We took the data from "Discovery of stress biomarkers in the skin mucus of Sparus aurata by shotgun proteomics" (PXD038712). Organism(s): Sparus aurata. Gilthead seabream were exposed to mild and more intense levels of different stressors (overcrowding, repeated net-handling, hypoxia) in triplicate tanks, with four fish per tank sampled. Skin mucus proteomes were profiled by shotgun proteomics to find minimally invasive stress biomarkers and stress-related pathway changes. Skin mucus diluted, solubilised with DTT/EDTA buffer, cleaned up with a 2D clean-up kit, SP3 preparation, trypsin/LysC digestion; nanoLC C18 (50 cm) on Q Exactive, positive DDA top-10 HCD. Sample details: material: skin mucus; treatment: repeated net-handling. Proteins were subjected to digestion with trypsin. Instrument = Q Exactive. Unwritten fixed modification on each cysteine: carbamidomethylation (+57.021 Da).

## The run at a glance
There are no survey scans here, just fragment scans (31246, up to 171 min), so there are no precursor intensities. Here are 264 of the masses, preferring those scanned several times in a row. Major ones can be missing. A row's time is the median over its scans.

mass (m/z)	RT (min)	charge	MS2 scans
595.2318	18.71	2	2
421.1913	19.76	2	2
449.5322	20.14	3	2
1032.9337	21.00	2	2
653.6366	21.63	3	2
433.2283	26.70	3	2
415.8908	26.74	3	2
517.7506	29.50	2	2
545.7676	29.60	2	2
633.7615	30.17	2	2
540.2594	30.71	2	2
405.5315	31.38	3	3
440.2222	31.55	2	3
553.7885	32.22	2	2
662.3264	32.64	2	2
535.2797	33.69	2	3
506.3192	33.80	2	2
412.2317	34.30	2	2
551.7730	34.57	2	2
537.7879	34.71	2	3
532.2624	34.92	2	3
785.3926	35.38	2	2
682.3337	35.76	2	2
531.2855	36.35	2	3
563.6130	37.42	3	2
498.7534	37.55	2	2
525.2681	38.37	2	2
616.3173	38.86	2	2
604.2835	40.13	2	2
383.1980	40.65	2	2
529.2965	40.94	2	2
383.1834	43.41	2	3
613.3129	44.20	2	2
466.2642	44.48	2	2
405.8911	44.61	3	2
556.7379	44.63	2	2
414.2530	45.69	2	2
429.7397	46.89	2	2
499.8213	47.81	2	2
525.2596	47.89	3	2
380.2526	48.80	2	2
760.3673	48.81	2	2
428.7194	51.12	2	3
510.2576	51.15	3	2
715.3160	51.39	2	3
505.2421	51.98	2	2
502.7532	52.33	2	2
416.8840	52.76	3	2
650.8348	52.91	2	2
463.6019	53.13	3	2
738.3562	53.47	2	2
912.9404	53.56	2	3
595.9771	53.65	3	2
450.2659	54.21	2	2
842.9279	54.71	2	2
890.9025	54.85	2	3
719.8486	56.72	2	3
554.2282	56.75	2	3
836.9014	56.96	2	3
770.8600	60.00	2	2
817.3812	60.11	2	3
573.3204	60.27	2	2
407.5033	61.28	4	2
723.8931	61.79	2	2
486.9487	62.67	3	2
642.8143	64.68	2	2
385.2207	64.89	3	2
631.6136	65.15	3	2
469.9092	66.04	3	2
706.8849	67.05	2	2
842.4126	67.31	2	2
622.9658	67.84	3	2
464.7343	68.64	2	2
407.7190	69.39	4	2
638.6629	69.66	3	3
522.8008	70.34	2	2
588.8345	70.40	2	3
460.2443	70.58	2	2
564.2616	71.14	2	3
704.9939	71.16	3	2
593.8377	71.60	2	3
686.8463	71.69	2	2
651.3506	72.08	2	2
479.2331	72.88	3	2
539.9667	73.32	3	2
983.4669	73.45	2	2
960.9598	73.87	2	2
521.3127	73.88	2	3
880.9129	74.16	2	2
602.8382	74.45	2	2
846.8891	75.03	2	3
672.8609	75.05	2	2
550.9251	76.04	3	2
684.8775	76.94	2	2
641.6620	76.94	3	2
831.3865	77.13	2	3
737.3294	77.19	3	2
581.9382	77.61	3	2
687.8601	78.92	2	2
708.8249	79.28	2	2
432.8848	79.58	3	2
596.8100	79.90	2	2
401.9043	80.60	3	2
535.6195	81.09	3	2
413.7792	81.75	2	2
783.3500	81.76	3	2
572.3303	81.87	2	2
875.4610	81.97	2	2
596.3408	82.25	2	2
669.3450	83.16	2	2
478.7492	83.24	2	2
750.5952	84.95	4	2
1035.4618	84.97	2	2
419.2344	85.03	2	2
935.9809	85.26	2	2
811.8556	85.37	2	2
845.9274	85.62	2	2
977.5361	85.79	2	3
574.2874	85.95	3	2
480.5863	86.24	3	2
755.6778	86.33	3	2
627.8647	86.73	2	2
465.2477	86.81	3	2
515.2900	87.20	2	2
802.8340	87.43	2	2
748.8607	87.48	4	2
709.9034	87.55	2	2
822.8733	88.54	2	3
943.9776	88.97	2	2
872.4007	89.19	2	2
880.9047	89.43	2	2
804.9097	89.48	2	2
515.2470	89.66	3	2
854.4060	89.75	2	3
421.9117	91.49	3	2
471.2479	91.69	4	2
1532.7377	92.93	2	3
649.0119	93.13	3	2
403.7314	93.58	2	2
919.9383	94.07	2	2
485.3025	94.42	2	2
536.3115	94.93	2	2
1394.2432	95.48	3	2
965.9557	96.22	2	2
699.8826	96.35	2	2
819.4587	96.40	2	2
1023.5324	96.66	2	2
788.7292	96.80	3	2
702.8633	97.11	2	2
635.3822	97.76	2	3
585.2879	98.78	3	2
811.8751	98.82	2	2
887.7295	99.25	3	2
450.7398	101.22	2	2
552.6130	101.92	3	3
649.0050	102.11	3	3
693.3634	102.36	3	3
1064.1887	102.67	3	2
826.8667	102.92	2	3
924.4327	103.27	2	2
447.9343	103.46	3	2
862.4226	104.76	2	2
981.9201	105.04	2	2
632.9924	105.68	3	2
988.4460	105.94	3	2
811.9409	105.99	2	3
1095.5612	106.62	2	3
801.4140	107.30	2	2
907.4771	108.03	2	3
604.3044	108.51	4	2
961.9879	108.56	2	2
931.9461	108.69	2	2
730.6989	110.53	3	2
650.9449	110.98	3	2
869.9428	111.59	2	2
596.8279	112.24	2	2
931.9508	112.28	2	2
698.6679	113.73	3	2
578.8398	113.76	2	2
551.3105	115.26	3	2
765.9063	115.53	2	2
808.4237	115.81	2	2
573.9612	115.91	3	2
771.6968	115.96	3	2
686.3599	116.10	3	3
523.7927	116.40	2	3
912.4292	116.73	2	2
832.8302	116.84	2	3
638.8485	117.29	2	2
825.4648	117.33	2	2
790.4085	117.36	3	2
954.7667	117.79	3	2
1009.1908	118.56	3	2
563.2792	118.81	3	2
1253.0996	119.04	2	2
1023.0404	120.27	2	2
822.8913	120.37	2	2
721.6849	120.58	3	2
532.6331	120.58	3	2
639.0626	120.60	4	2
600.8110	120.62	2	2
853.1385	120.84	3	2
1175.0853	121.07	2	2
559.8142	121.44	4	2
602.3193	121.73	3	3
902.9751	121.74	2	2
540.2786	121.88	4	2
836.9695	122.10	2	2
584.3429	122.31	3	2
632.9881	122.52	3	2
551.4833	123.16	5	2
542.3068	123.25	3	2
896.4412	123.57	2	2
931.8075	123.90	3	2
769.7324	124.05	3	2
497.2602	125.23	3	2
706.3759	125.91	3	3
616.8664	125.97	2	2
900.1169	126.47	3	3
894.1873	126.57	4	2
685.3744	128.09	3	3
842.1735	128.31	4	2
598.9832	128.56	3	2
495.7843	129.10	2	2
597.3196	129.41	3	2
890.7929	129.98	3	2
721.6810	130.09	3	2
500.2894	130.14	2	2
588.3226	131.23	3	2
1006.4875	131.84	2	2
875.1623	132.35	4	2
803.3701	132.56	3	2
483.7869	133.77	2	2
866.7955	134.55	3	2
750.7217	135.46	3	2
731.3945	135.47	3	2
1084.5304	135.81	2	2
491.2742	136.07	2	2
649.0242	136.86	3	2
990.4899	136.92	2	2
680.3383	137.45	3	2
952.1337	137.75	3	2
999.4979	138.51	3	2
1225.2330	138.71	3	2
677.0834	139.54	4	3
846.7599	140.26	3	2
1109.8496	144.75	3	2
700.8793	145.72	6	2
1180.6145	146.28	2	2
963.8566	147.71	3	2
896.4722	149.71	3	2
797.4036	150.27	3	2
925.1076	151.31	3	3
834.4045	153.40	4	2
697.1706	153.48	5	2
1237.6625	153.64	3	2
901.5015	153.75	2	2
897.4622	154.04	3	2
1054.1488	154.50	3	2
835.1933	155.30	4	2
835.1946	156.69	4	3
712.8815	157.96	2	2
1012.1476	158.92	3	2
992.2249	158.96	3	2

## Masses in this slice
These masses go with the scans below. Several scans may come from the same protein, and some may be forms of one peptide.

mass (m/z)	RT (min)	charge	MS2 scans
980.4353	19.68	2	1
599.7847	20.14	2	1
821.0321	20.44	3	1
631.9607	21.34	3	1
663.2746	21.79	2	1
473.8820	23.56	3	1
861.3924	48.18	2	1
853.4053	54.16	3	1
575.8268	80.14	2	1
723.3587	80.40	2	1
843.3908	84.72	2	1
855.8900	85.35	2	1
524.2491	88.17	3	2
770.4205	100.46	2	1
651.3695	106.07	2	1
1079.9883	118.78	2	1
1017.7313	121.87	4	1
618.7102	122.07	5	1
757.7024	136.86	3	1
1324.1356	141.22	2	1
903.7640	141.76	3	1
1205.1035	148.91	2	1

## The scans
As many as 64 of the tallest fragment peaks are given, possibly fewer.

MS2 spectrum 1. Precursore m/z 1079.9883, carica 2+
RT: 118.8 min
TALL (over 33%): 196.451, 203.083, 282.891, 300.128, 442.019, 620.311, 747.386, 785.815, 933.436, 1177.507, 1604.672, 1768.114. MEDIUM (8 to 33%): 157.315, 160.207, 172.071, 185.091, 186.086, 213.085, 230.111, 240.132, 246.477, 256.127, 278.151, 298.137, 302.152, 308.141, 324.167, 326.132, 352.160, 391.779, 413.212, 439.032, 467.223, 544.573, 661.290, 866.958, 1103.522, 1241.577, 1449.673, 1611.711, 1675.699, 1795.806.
Labelled peaks:
* 278.151 = y2 +MK
* 1241.577 = y11
* 1604.672 = y14 +TM[Oxidation]D
* 1675.699 = y15 +A
* 172.071 = b2 +NG
* 300.128 = b3 +Q
* 413.212 = b4 +L
* 1611.711 = y15-CH4SO
* 467.223 = b5-NH3
Match: NGQLAATM[Oxidation]DSAGETEEFIMK (fairly high)
From: Fascin (FSCN1, A0A671WDE7)

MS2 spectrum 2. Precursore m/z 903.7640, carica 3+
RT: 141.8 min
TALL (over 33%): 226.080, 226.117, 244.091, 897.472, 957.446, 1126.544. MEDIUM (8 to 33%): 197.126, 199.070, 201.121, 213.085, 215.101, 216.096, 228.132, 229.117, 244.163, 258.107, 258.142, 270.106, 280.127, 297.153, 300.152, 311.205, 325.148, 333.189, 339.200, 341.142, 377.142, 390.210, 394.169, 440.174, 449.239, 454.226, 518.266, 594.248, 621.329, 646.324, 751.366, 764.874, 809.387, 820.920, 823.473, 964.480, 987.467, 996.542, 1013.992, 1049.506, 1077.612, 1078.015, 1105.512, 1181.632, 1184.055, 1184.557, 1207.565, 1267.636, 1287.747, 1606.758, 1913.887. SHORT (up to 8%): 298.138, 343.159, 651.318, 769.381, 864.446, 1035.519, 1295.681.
Labelled peaks:
* 333.189 = y2 +WK
* 390.210 = y3 +G
* 518.266 = y4 +Q
* 646.324 = y5 +Q
* 809.387 = y6 +Y
* 1913.887 = y15
* 957.446 = y15 2+
* 1013.992 = y16 2+ +I
* 1049.506 = y17 2+ +A
* 1078.015 = y18 2+ +G
* 1126.544 = y19 2+ +P
* 1184.055 = y20 2+ +D
* 244.091 = b2 +EN
* 343.159 = b3 +V
* 226.080 = b2-H2O
* 325.148 = b3-H2O
* 440.174 = b4-H2O
* 594.248 = b6-H2O
* 216.096 = a2
* 213.085 = internal DP
* 215.101 = internal VD
* 226.117 = internal PGA
* 270.106 = internal DPG
* 339.200 = internal PGAI
* 341.142 = internal DPGA
* 1184.557 = y20 2+ isotope
Match: ENVDPGAIPFMDRDVMLYQQGWK (high)
From: Zinc finger, C3HC-type containing 1 (ZC3HC1, A0A671YV78)

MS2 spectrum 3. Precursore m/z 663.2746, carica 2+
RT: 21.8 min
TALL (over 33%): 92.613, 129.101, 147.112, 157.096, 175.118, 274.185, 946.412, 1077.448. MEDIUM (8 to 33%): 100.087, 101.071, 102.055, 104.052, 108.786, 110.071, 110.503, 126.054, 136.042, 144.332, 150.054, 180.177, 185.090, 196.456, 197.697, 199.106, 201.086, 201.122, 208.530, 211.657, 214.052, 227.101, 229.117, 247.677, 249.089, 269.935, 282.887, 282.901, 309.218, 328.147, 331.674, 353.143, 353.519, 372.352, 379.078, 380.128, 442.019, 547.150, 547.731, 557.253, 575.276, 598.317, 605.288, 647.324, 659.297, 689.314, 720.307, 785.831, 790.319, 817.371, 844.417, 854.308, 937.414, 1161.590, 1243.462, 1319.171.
Labelled peaks:
* 175.118 = y1 +R
* 274.185 = y2 +V
* 575.276 = y5 +GED
* 689.314 = y6 +N
* 817.371 = y7 +Q
* 946.412 = y8 +E
* 1077.448 = y9 +M
* 249.089 = b2 +TM[Oxidation]
* 380.128 = b3 +M
* 185.090 = b2-CH4SO
* 101.071 = immonium Q
* 102.055 = immonium E
* 104.052 = immonium M
Match: TM[Oxidation]MEQNGEDVR (high)
From: Apolipoprotein Eb (apoeb, A0A2R2UKZ3)

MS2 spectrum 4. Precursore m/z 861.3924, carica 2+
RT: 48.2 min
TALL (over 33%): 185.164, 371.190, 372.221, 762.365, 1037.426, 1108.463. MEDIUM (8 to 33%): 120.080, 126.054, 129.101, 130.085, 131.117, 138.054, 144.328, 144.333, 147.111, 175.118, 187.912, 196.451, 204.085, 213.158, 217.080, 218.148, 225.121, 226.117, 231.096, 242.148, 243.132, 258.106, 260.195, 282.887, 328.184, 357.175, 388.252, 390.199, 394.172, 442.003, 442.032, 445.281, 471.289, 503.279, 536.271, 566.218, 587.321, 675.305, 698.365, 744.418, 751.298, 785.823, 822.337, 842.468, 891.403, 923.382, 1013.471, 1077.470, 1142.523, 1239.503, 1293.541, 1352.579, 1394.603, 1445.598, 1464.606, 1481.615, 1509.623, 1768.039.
Labelled peaks:
* 147.111 = y1 +K
* 260.195 = y2 +L
* 536.271 = y4 +EM[Oxidation]
* 762.365 = y6 +PE
* 891.403 = y7 +E
* 1077.470 = y9 +GE
* 1293.541 = y11 +SE
* 1509.623 = y13 +DT
* 213.158 = b2 +IV
* 328.184 = b3 +D
* 129.101 = y1-H2O
* 130.085 = y1-NH3
* 390.199 = y3-NH3
* 698.365 = y6-CH4SO
* 1013.471 = y9-CH4SO
* 185.164 = a2
Match: IVDTSEGEEPEEM[Oxidation]LK (high)
From: Macrophage-capping protein (CAPG, A0A671VU84)

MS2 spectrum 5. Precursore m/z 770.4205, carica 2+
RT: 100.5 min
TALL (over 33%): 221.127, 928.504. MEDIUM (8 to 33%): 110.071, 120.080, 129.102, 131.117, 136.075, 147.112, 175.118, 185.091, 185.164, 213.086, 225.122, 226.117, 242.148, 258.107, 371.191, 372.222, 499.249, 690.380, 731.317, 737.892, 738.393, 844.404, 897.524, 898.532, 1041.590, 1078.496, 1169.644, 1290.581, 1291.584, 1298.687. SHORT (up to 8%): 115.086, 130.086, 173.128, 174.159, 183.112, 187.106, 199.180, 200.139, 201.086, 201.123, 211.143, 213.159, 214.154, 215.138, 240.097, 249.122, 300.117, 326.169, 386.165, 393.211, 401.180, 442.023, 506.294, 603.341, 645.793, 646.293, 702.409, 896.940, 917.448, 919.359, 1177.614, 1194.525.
Labelled peaks:
* 175.118 = y1 +R
* 603.341 = y5
* 702.409 = y6 +V
* 928.504 = y8 +PE
* 1041.590 = y9 +I
* 1169.644 = y10 +Q
* 1298.687 = y11 +E
* 242.148 = b2 +LQ
* 371.191 = b3 +E
* 499.249 = b4 +Q
* 225.122 = b2-NH3
* 214.154 = a2
* 326.169 = internal PEV
* 386.165 = internal QEQ
Match: LQEQIPEVSEIVR (high)
From: Conserved oligomeric Golgi complex subunit 2 (COG2, A0A671TSV0)
Probable co-eluting peptide: TFPDSFIDEDPQK, 2+, precursor 769.86. Ions: y1 147.112, b2 249.122, y3 372.222, y6 731.317, y7 844.404, y9 1078.496, y11 1290.581

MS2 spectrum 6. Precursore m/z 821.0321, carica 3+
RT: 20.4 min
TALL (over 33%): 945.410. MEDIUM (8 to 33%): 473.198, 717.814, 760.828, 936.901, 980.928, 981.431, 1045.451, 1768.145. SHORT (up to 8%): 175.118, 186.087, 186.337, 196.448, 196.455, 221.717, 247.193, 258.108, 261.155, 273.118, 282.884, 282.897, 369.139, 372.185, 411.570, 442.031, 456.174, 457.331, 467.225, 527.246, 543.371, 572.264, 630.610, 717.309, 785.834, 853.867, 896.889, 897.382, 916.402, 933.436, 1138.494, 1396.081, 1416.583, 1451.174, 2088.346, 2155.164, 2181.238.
Labelled peaks:
* 175.118 = y1 +R
* 933.436 = y7
* 467.225 = y7 2+
* 717.309 = y13 2+
* 760.828 = y14 2+ +S
* 896.889 = y17 2+ +SGQ
* 945.410 = y18 2+ +P
* 980.928 = y19 2+ +A
* 1045.451 = y20 2+ +E
* 372.185 = b4
* 572.264 = b6 +EA
* 916.402 = y7-NH3
* 1416.583 = y13-NH3
* 936.901 = y18-NH3 2+
* 186.087 = internal GQ
* 258.108 = internal QE
* 273.118 = internal SGQ
* 981.431 = y19 2+ isotope
Match: VSGQEAPSGQSPSGSGDQERESER (fairly high)
From: N-terminal amino-acid N(alpha)-acetyltransferase NatA (NAA10, A0A671XQ41)

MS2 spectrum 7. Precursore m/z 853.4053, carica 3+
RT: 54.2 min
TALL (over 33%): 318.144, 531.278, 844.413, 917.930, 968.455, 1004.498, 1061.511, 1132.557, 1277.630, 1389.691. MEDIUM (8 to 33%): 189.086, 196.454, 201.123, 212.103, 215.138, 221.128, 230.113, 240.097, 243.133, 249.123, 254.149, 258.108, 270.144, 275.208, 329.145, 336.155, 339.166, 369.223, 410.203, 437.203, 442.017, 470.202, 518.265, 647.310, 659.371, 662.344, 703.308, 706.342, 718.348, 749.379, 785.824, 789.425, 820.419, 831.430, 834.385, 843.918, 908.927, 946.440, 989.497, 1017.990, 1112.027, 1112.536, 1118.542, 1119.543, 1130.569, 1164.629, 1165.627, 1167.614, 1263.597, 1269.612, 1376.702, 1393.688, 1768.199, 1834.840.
Labelled peaks:
* 275.208 = y2 +KK
* 662.344 = y7
* 749.379 = y8 +S
* 820.419 = y9 +A
* 1004.498 = y11 +PS
* 1061.511 = y12 +G
* 1132.557 = y13 +A
* 1263.597 = y14 +M
* 1834.840 = y20
* 917.930 = y20 2+
* 968.455 = y21 2+ +T
* 1017.990 = y22 2+ +V
* 1112.027 = y24 2+ +TS
* 189.086 = b2 +TS
* 336.155 = b3 +F
* 437.203 = b4 +T
* 908.927 = y20-H2O 2+
* 318.144 = b3-H2O
* 706.342 = b7-H2O
* 270.144 = internal TPA
* 1112.536 = y24 2+ isotope
Match: TSFTSVTPASSTQMAGPSASGSGADKK (high)
From: mRNA m(6)A methyltransferase (METTL3, A0A671UJ45)

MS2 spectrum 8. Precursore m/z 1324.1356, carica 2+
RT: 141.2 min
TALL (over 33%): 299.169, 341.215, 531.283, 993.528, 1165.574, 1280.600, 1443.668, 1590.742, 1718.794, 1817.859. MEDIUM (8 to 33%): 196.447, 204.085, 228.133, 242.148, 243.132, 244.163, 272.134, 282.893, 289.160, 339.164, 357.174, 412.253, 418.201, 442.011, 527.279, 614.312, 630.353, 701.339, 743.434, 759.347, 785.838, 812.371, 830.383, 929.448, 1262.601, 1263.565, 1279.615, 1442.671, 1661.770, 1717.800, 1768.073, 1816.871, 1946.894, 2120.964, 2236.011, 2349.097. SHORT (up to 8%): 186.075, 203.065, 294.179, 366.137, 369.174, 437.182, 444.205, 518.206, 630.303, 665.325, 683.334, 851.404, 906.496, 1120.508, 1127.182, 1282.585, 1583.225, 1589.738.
Labelled peaks:
* 289.160 = y2 +NR
* 418.201 = y3 +E
* 531.283 = y4 +L
* 630.353 = y5 +V
* 743.434 = y6 +L
* 906.496 = y7 +Y
* 993.528 = y8 +S
* 1165.574 = y10 +GD
* 1280.600 = y11 +N[Deamidated]
* 1443.668 = y12 +Y
* 1590.742 = y13 +F
* 1661.770 = y14 +A
* 1718.794 = y15 +G
* 1817.859 = y16 +V
* 1946.894 = y17 +E
* 2120.964 = y19 +SS
* 2236.011 = y20 +D
* 2349.097 = y21 +L
* 299.169 = b3 +AVQ
* 412.253 = b4 +L
* 527.279 = b5 +D
* 614.312 = b6 +S
* 701.339 = b7 +S
* 830.383 = b8 +E
* 929.448 = b9 +V
* 272.134 = y2-NH3
* 1262.601 = y11-H2O
* 1263.565 = y11-NH3
* 683.334 = b7-H2O
* 812.371 = b8-H2O
* 203.065 = internal DS
* 228.133 = internal VQ
* 242.148 = internal QL
* 243.132 = internal LE
* 341.215 = internal VQL
* 357.174 = internal QLD
* 444.205 = internal QLDS
Match: AVQLDSSEVGAFYN[Deamidated]GDSYLVLENR (high)
From: Macrophage-capping protein (CAPG, A0A671VU84)

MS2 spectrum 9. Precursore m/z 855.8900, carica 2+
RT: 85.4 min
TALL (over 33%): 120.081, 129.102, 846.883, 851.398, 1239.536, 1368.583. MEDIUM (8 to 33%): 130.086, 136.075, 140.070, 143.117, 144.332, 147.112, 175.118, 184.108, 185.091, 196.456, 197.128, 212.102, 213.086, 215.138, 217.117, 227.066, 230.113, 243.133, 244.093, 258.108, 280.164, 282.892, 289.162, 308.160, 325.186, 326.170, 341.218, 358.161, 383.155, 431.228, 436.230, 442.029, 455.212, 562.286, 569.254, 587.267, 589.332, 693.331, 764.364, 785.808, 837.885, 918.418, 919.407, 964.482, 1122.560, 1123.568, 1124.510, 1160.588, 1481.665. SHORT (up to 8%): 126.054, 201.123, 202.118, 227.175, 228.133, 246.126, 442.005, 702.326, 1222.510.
Labelled peaks:
* 175.118 = y1 +R
* 289.162 = y2 +N
* 436.230 = y3 +F
* 693.331 = y5 +QE
* 764.364 = y6 +A
* 851.398 = y7 +S
* 964.482 = y8 +I
* 1124.510 = y9 +C
* 1239.536 = y10 +D
* 1368.583 = y11 +E
* 1481.665 = y12 +L
* 230.113 = b2 +QT
* 587.267 = b5 +LED
* 1222.510 = y10-NH3
* 212.102 = b2-H2O
* 213.086 = b2-NH3
* 325.186 = b3-H2O
* 326.170 = b3-NH3
* 455.212 = b4-NH3
* 569.254 = b5-H2O
* 202.118 = a2
* 846.883 = prec-H2O 2+
* 197.128 = internal TL-H2O
* 201.123 = internal IS
* 215.138 = internal TL
* 243.133 = internal LE
* 258.108 = internal QE
* 358.161 = internal LED
* 120.081 = immonium F
Match: QTLEDCISAQEFNR (high)
From: Non-SMC condensin I complex, subunit G (NCAPG, A0A671X671)

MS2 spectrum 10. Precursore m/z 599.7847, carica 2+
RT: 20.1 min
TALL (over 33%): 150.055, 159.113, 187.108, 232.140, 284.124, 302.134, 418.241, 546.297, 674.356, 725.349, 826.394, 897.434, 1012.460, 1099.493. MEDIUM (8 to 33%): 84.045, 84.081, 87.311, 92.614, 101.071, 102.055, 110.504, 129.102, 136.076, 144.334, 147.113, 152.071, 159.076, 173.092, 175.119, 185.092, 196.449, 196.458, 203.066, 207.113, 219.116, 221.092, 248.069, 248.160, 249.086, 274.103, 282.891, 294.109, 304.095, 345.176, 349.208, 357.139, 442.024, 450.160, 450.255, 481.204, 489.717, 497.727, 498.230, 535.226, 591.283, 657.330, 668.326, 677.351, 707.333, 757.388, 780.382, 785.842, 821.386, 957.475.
Labelled peaks:
* 147.113 = y1 +K
* 248.160 = y2 +T
* 349.208 = y3 +T
* 450.255 = y4 +T
* 668.326 = y6 +SM
* 725.349 = y7 +G
* 826.394 = y8 +T
* 897.434 = y9 +A
* 1012.460 = y10 +D
* 1099.493 = y11 +S
* 187.108 = b2 +VS
* 302.134 = b3 +D
* 129.102 = y1-H2O
* 707.333 = y7-H2O
* 497.727 = y10-H2O 2+
* 284.124 = b3-H2O
* 159.113 = a2
* 274.103 = internal SDA
* 84.081 = immonium K-NH3
Match: VSDATGSMTTTK (high)
From: Macrophage-capping protein (CAPG, A0A671VU84)

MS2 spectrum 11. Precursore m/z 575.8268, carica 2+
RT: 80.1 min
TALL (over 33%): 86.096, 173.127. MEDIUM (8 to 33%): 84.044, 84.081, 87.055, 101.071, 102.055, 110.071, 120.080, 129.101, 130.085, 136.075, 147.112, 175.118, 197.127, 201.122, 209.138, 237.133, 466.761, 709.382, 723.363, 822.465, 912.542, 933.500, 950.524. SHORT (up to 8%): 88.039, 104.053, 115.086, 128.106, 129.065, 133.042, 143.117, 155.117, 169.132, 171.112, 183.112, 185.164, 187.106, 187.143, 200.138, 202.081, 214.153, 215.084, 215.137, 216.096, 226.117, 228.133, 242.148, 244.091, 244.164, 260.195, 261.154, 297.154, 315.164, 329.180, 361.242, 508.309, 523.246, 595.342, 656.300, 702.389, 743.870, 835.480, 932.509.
Labelled peaks:
* 147.112 = y1 +K
* 260.195 = y2 +I
* 361.242 = y3 +T
* 508.309 = y4 +F
* 595.342 = y5 +S
* 709.382 = y6 +N
* 822.465 = y7 +L
* 950.524 = y8 +Q
* 201.122 = b2 +TV
* 329.180 = b3 +Q
* 129.101 = y1-H2O
* 130.085 = y1-NH3
* 932.509 = y8-H2O
* 933.500 = y8-NH3
* 466.761 = y8-H2O 2+
* 183.112 = b2-H2O
* 173.127 = a2
* 187.143 = internal TI-CO
* 197.127 = internal TI-H2O
* 200.138 = internal VQ-CO
* 202.081 = internal NS
* 214.153 = internal QL-CO
* 215.137 = internal TI
* 228.133 = internal VQ
* 242.148 = internal QL
* 297.154 = internal LNS-H2O
* 315.164 = internal LNS
* 84.044 = immonium Q-NH3
* 84.081 = immonium K-NH3
* 86.096 = immonium L/I
* 87.055 = immonium N
* 101.071 = immonium Q
* 120.080 = immonium F
Match: TVQLNSFTIK (high)
From: Ras-related protein Rab-25 (RAB25, A0A671W2J7)

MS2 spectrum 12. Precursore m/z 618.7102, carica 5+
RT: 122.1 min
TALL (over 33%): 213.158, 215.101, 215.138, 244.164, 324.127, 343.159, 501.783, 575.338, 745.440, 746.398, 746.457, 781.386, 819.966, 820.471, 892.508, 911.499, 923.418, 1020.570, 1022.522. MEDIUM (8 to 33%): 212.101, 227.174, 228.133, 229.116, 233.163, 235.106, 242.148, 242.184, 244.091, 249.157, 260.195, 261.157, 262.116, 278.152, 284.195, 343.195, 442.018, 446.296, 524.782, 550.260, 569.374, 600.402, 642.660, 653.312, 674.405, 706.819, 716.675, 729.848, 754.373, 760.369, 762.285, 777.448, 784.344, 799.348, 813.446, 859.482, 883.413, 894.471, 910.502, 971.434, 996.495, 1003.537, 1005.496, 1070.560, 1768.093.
Labelled peaks:
* 261.157 = y2 +NK
* 799.348 = y7
* 971.434 = y9 +TA
* 706.819 = y13 2+
* 760.369 = b7
* 653.312 = b12-H2O 2+
* 244.164 = a3
Match: ALSDHHVYLEGTLLKPNMVTAGHSCPNK (low)
From: Fructose-bisphosphate aldolase (ALDOC, A0A671WRF5), if the peptide is right

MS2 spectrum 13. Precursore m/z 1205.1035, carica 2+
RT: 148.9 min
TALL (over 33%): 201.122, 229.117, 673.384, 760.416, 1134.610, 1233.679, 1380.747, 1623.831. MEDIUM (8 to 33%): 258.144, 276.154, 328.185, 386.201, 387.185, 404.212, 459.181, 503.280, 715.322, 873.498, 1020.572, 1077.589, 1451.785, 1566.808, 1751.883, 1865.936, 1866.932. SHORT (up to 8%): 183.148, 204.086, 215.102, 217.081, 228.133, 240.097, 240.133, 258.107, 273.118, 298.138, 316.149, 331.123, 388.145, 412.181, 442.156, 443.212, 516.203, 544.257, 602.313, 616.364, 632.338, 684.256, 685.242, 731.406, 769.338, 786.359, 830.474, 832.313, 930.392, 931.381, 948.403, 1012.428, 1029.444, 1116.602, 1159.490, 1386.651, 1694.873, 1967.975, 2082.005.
Labelled peaks: nothing assigned
Match: no reliable match

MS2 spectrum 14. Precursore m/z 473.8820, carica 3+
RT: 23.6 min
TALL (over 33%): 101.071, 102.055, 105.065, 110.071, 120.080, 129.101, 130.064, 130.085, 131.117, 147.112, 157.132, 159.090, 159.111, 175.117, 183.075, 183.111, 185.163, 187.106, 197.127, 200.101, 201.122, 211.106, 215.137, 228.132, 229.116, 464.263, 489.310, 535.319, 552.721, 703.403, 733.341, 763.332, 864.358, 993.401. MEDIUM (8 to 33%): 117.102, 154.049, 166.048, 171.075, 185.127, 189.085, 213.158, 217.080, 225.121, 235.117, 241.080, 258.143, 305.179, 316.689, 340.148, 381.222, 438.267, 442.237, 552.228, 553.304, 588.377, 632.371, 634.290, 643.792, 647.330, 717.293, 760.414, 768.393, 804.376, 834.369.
Labelled peaks:
* 147.112 = y1 +K
* 305.179 = y3 +GT
* 442.237 = y4 +H
* 717.293 = y6 +CD
* 864.358 = y7 +F
* 993.401 = y8 +E
* 200.101 = b2 +AQ
* 129.101 = y1-H2O
* 130.085 = y1-NH3
* 552.228 = y9-H2O 2+
* 552.721 = y9-NH3 2+
* 183.075 = b2-NH3
* 101.071 = immonium Q
* 102.055 = immonium E
* 110.071 = immonium H
* 120.080 = immonium F
Match: AQVQEFCDHGTK (high)
From: mRNA m(6)A methyltransferase (METTL3, A0A671UJ45)

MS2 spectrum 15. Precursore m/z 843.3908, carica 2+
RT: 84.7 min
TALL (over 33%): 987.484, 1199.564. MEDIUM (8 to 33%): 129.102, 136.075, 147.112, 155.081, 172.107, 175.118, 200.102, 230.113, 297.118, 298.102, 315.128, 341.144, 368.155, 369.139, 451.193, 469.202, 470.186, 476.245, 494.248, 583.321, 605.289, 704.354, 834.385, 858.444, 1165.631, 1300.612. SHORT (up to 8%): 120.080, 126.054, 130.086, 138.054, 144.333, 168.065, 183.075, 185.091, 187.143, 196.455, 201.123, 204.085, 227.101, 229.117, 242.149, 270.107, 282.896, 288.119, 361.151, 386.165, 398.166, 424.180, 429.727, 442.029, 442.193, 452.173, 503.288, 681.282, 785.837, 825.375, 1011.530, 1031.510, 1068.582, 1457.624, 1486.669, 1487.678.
Labelled peaks:
* 175.118 = y1 +R
* 476.245 = y4 +SVD
* 605.289 = y5 +E
* 704.354 = y6 +V
* 987.484 = y8 +PW
* 494.248 = y8 2+
* 1199.564 = y10 +PD
* 1300.612 = y11 +T
* 1486.669 = y13 +DA
* 200.102 = b2 +QA
* 315.128 = b3 +D
* 386.165 = b4 +A
* 183.075 = b2-NH3
* 297.118 = b3-H2O
* 298.102 = b3-NH3
* 368.155 = b4-H2O
* 369.139 = b4-NH3
* 469.202 = b5-H2O
* 470.186 = b5-NH3
* 681.282 = b7-H2O
* 172.107 = a2
* 834.385 = prec-H2O 2+
* 201.123 = internal VE-CO
* 229.117 = internal VE
* 270.107 = internal DAT-H2O
* 288.119 = internal DAT
* 1487.678 = y13 isotope
Match: QADATPDPWVESVDR (high)
From: Apolipoprotein Eb (apoeb, A0A2R2UKZ3)

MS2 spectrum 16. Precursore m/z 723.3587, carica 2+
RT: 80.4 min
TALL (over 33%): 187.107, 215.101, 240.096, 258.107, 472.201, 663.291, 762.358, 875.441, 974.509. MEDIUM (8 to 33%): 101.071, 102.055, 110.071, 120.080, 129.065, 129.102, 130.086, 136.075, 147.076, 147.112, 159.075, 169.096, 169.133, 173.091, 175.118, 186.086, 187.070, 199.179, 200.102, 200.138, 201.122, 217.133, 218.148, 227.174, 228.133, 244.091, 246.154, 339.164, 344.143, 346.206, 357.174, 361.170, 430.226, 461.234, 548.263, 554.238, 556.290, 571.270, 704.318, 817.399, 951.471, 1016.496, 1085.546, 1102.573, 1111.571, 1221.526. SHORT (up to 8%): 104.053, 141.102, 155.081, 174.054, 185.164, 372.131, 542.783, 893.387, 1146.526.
Labelled peaks:
* 147.112 = y1 +K
* 218.148 = y2 +A
* 346.206 = y4 +GA
* 461.234 = y5 +D
* 548.263 = y6 +S
* 663.291 = y7 +D
* 762.358 = y8 +V
* 875.441 = y9 +L
* 974.509 = y10 +V
* 1102.573 = y11 +Q
* 215.101 = b2 +DV
* 344.143 = b3 +E
* 472.201 = b4 +Q
* 571.270 = b5 +V
* 129.102 = y1-H2O
* 130.086 = y1-NH3
* 200.138 = y2-H2O
* 201.122 = y2-NH3
* 1085.546 = y11-NH3
* 542.783 = y11-H2O 2+
* 554.238 = b5-NH3
* 187.107 = a2
* 129.065 = internal GA
* 200.102 = internal GAA
* 228.133 = internal QV
* 240.096 = internal EQ-H2O
* 244.091 = internal DGA
* 258.107 = internal EQ
* 339.164 = internal VEQ-H2O
* 357.174 = internal VEQ
* 101.071 = immonium Q
* 102.055 = immonium E
Match: DVEQVLVDSDGAAK (high)
From: Pyridine nucleotide-disulfide oxidoreductase domain-containing protein 2 (pyroxd2, A0A671VYA8)

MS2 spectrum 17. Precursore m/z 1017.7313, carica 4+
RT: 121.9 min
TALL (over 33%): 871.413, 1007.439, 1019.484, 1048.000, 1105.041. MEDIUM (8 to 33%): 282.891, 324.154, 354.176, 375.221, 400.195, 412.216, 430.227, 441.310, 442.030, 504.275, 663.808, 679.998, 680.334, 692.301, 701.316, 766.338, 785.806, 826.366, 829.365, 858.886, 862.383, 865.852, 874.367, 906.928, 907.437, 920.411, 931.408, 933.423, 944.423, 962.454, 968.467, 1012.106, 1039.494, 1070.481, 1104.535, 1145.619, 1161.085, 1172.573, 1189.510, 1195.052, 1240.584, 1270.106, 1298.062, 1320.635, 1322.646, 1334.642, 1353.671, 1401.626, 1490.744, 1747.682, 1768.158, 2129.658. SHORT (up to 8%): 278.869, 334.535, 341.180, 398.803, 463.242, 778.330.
Labelled peaks:
* 504.275 = y5
* 862.383 = y9
* 933.423 = y10 +A
* 1070.481 = y11 +H
* 1240.584 = y13 +GL
* 1353.671 = y14 +L
* 871.413 = y18 2+
* 906.928 = y19 2+ +A
* 1019.484 = y21 2+ +PQ
* 679.998 = y21 3+
* 1048.000 = y22 2+ +G
* 1104.535 = y23 2+ +L
* 1161.085 = y24 2+ +L
* 400.195 = b3 +YVH
* 692.301 = b5 +YE
* 920.411 = b7 +ID
* 1007.439 = b8 +S
* 1401.626 = b12
* 701.316 = b12 2+
* 874.367 = b15 2+ +EGC
* 962.454 = y20-NH3 2+
* 1039.494 = y22-NH3 2+
* 324.154 = internal PPE
* 354.176 = internal GPQA
* 680.334 = y21 3+ isotope
* 1105.041 = y23 2+ isotope
Match: YVHYEIDSPPEAEGCLLGPQAGTTELGLHAGDADSNVGK (fairly high)
From: mRNA m(6)A methyltransferase (METTL3, A0A671UJ45)

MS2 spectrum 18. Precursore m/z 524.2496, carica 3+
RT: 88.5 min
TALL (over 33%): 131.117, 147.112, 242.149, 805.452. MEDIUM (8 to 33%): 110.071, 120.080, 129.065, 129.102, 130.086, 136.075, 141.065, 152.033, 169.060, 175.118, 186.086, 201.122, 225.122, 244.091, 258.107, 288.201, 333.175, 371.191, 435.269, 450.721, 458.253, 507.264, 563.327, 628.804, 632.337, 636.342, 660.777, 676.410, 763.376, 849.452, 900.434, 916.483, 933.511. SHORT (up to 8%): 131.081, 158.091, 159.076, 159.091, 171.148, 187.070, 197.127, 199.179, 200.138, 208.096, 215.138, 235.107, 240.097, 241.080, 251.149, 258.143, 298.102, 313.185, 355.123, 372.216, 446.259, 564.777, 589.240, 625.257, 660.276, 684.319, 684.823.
Labelled peaks:
* 147.112 = y1 +K
* 333.175 = y3 +GE
* 446.259 = y4 +I
* 632.337 = y5 +W
* 763.376 = y6 +M
* 900.434 = y7 +H
* 450.721 = y7 2+
* 507.264 = y8 2+ +L
* 564.777 = y9 2+ +D
* 628.804 = y11 2+ +GA
* 186.086 = b2 +GQ
* 129.102 = y1-H2O
* 130.086 = y1-NH3
* 258.143 = y2-H2O
* 684.319 = y12-H2O 2+
* 169.060 = b2-NH3
* 298.102 = b3-NH3
* 355.123 = b4-NH3
* 158.091 = a2
* 240.097 = internal EGA-H2O
* 244.091 = internal GAD
* 258.107 = internal EGA
* 110.071 = immonium H
* 159.091 = immonium W
* 684.823 = y12-H2O 2+ isotope
Match: GQEGADLHMWIGEK (high)
From: Macrophage-capping protein (CAPG, A0A671VU84)

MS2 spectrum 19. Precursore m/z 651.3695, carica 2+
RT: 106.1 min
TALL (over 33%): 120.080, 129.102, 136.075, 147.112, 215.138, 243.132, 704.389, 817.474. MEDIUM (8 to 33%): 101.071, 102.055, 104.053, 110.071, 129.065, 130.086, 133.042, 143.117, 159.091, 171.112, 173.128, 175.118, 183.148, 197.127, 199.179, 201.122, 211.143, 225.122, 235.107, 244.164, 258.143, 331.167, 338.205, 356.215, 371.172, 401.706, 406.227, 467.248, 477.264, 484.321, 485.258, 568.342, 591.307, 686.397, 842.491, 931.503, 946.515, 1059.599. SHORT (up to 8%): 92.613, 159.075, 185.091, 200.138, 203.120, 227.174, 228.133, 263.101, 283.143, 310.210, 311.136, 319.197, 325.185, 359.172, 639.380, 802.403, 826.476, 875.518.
Labelled peaks:
* 147.112 = y1 +K
* 319.197 = y3 +TA
* 406.227 = y4 +S
* 477.264 = y5 +A
* 591.307 = y6 +N
* 704.389 = y7 +L
* 817.474 = y8 +L
* 946.515 = y9 +E
* 1059.599 = y10 +L
* 243.132 = b2 +EI
* 356.215 = b3 +L
* 485.258 = b4 +E
* 129.102 = y1-H2O
* 130.086 = y1-NH3
* 200.138 = y2-H2O
* 201.122 = y2-NH3
* 225.122 = b2-H2O
* 338.205 = b3-H2O
* 467.248 = b4-H2O
* 102.055 = a1
* 215.138 = a2
* 159.075 = internal AS
* 199.179 = internal IL-CO
* 227.174 = internal IL
* 228.133 = internal LN
Match: EILELLNASTAK (high)
From: mRNA m(6)A methyltransferase (METTL3, A0A671UJ45)

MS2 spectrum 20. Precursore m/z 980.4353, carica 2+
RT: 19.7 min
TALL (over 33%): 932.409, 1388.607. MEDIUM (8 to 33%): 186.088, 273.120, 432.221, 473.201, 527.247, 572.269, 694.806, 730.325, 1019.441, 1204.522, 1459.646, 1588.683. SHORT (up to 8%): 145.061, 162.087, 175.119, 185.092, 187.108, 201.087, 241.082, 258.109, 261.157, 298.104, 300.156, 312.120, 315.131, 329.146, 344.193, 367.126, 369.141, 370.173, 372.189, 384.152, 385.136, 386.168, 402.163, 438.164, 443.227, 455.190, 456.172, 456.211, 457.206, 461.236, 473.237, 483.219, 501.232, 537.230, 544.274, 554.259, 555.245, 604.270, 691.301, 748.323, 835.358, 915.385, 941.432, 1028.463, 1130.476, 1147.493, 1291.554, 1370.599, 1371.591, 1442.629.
Against scan 6, this peptide measures about 501.22 Da lighter. Recurring here: scan 6's b4, b6 and y1. Moved by the same mass, divided by the ion's charge: scan 6's y7 to 432.221 (y3 here), y18 2+ to 694.806 (y14 2+ here), y19 2+ to 730.325 (y15 2+ here).
Labelled peaks:
* 175.119 = y1 +R
* 432.221 = y3 +QE
* 604.270 = y5 +GD
* 691.301 = y6 +S
* 748.323 = y7 +G
* 835.358 = y8 +S
* 932.409 = y9 +P
* 1019.441 = y10 +S
* 1147.493 = y11 +Q
* 1204.522 = y12 +G
* 1291.554 = y13 +S
* 1388.607 = y14 +P
* 694.806 = y14 2+
* 1459.646 = y15 +A
* 730.325 = y15 2+
* 1588.683 = y16 +E
* 187.108 = b2 +VS
* 372.189 = b4 +GQ
* 501.232 = b5 +E
* 572.269 = b6 +A
* 941.432 = b10
* 1028.463 = b11 +S
* 915.385 = y9-NH3
* 1130.476 = y11-NH3
* 1370.599 = y14-H2O
* 1371.591 = y14-NH3
* 1442.629 = y15-NH3
* 483.219 = b5-H2O
* 554.259 = b6-H2O
* 555.245 = b6-NH3
* 344.193 = a4
* 473.237 = a5
* 544.274 = a6
* 145.061 = internal SG
* 185.092 = internal PS
* 186.088 = internal GQ
* 201.087 = internal EA
* 258.109 = internal QE
* 273.120 = internal SGQ
* 315.131 = internal GQE
* 329.146 = internal QEA
* 370.173 = internal PSGQ
* 386.168 = internal GQEA
* 402.163 = internal SGQE
* 457.206 = internal PSGQS
Match: VSGQEAPSGQSPSGSGDQER (high)
From: N-terminal amino-acid N(alpha)-acetyltransferase NatA (NAA10, A0A671XQ41)

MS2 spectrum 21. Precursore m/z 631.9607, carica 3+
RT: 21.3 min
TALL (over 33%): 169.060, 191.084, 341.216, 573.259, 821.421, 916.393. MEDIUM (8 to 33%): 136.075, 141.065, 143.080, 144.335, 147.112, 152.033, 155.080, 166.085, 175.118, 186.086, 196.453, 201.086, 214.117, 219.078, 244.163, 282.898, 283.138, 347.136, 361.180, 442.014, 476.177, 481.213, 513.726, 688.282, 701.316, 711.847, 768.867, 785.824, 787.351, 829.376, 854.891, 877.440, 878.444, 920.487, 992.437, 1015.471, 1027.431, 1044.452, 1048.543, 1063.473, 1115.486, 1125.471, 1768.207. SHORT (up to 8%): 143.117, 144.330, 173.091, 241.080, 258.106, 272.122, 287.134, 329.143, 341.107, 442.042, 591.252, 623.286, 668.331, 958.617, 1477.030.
Labelled peaks:
* 147.112 = y1 +K
* 244.163 = y2 +P
* 341.216 = y3 +P
* 821.421 = y7
* 920.487 = y8 +V
* 1048.543 = y10 +GA
* 668.331 = y13 2+ +GTE
* 711.847 = y14 2+ +S
* 768.867 = y15 2+ +N
* 854.891 = y17 2+ +GD
* 186.086 = b2 +GQ
* 169.060 = b2-NH3
* 341.107 = b4-NH3
* 258.106 = internal EGA
* 481.213 = internal SQQH
Match: GQGDNSGTEGAVSQQHPPK (high)
From: Zinc finger, C3HC-type containing 1 (ZC3HC1, A0A671YV78)

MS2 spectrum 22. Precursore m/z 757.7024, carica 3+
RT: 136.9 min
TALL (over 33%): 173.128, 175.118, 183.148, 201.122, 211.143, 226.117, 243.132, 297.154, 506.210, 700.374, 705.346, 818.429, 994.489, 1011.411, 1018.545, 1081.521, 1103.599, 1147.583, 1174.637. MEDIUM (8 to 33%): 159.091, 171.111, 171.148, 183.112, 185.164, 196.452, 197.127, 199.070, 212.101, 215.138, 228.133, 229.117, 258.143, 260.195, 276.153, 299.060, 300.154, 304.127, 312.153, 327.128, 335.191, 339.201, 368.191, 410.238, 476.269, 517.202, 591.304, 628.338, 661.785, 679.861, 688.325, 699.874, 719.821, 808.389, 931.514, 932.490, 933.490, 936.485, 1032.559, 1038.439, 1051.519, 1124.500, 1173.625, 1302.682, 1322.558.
Labelled peaks:
* 335.191 = y3 +STK
* 591.304 = y5 +QQ
* 705.346 = y6 +N
* 818.429 = y7 +L
* 931.514 = y8 +L
* 1018.545 = y9 +S
* 1147.583 = y10 +E
* 212.101 = b2 +NP
* 1011.411 = b9
* 506.210 = b9 2+
* 1124.500 = b10 +I
* 688.325 = y6-NH3
* 1322.558 = b12-H2O
* 661.785 = b12-H2O 2+
Match: NPSSHLDMEIESLLNQQSTK (fairly high)
From: mRNA m(6)A methyltransferase (METTL3, A0A671UJ45)

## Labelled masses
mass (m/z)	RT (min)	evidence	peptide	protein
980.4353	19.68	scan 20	VSGQEAPSGQSPSGSGDQER	NAA10
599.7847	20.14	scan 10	VSDATGSMTTTK	CAPG
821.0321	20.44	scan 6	VSGQEAPSGQSPSGSGDQERESER	NAA10
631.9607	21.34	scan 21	GQGDNSGTEGAVSQQHPPK	ZC3HC1
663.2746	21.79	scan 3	TM[Oxidation]MEQNGEDVR	apoeb
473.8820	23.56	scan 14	AQVQEFCDHGTK	METTL3
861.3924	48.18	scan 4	IVDTSEGEEPEEM[Oxidation]LK	CAPG
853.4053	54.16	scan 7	TSFTSVTPASSTQMAGPSASGSGADKK	METTL3
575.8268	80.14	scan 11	TVQLNSFTIK	RAB25
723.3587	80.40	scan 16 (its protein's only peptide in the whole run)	DVEQVLVDSDGAAK	pyroxd2 (rests on one peptide)
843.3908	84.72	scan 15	QADATPDPWVESVDR	apoeb
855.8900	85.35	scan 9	QTLEDCISAQEFNR	NCAPG
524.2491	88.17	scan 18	GQEGADLHMWIGEK	CAPG
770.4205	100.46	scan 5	LQEQIPEVSEIVR	COG2
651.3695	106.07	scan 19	EILELLNASTAK	METTL3
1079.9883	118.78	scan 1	NGQLAATM[Oxidation]DSAGETEEFIMK	FSCN1
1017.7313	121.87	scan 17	YVHYEIDSPPEAEGCLLGPQAGTTELGLHAGDADSNVGK	METTL3
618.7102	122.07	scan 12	ALSDHHVYLEGTLLKPNMVTAGHSCPNK (uncertain)	ALDOC, if the peptide is right
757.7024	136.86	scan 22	NPSSHLDMEIESLLNQQSTK	METTL3
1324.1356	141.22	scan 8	AVQLDSSEVGAFYN[Deamidated]GDSYLVLENR	CAPG
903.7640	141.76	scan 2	ENVDPGAIPFMDRDVMLYQQGWK	ZC3HC1
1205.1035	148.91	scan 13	unlabelled	-

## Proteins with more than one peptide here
- Scans 2 and 21: 2 peptides of Zinc finger, C3HC-type containing 1 (ZC3HC1, A0A671YV78). These scans cover residues 358-376 and 413-435 of its 480 residues.
- Scans 3 and 15: 2 peptides of Apolipoprotein Eb (apoeb, A0A2R2UKZ3). These scans cover residues 23-37 and 129-139 of its 276 residues.
- Scans 4, 8, 10 and 18: 4 peptides of Macrophage-capping protein (CAPG, A0A671VU84). These scans cover residues 47-84, 222-236 and 266-277 of its 361 residues.
- Scans 6 and 20: 2 peptides of N-terminal amino-acid N(alpha)-acetyltransferase NatA (NAA10, A0A671XQ41). These scans cover residues 168-191 of its 220 residues.
- Scans 7, 14, 17, 19 and 22: 5 peptides of mRNA m(6)A methyltransferase (METTL3, A0A671UJ45). These scans cover residues 189-215, 221-240, 250-261, 275-286 and 333-371 of its 585 residues.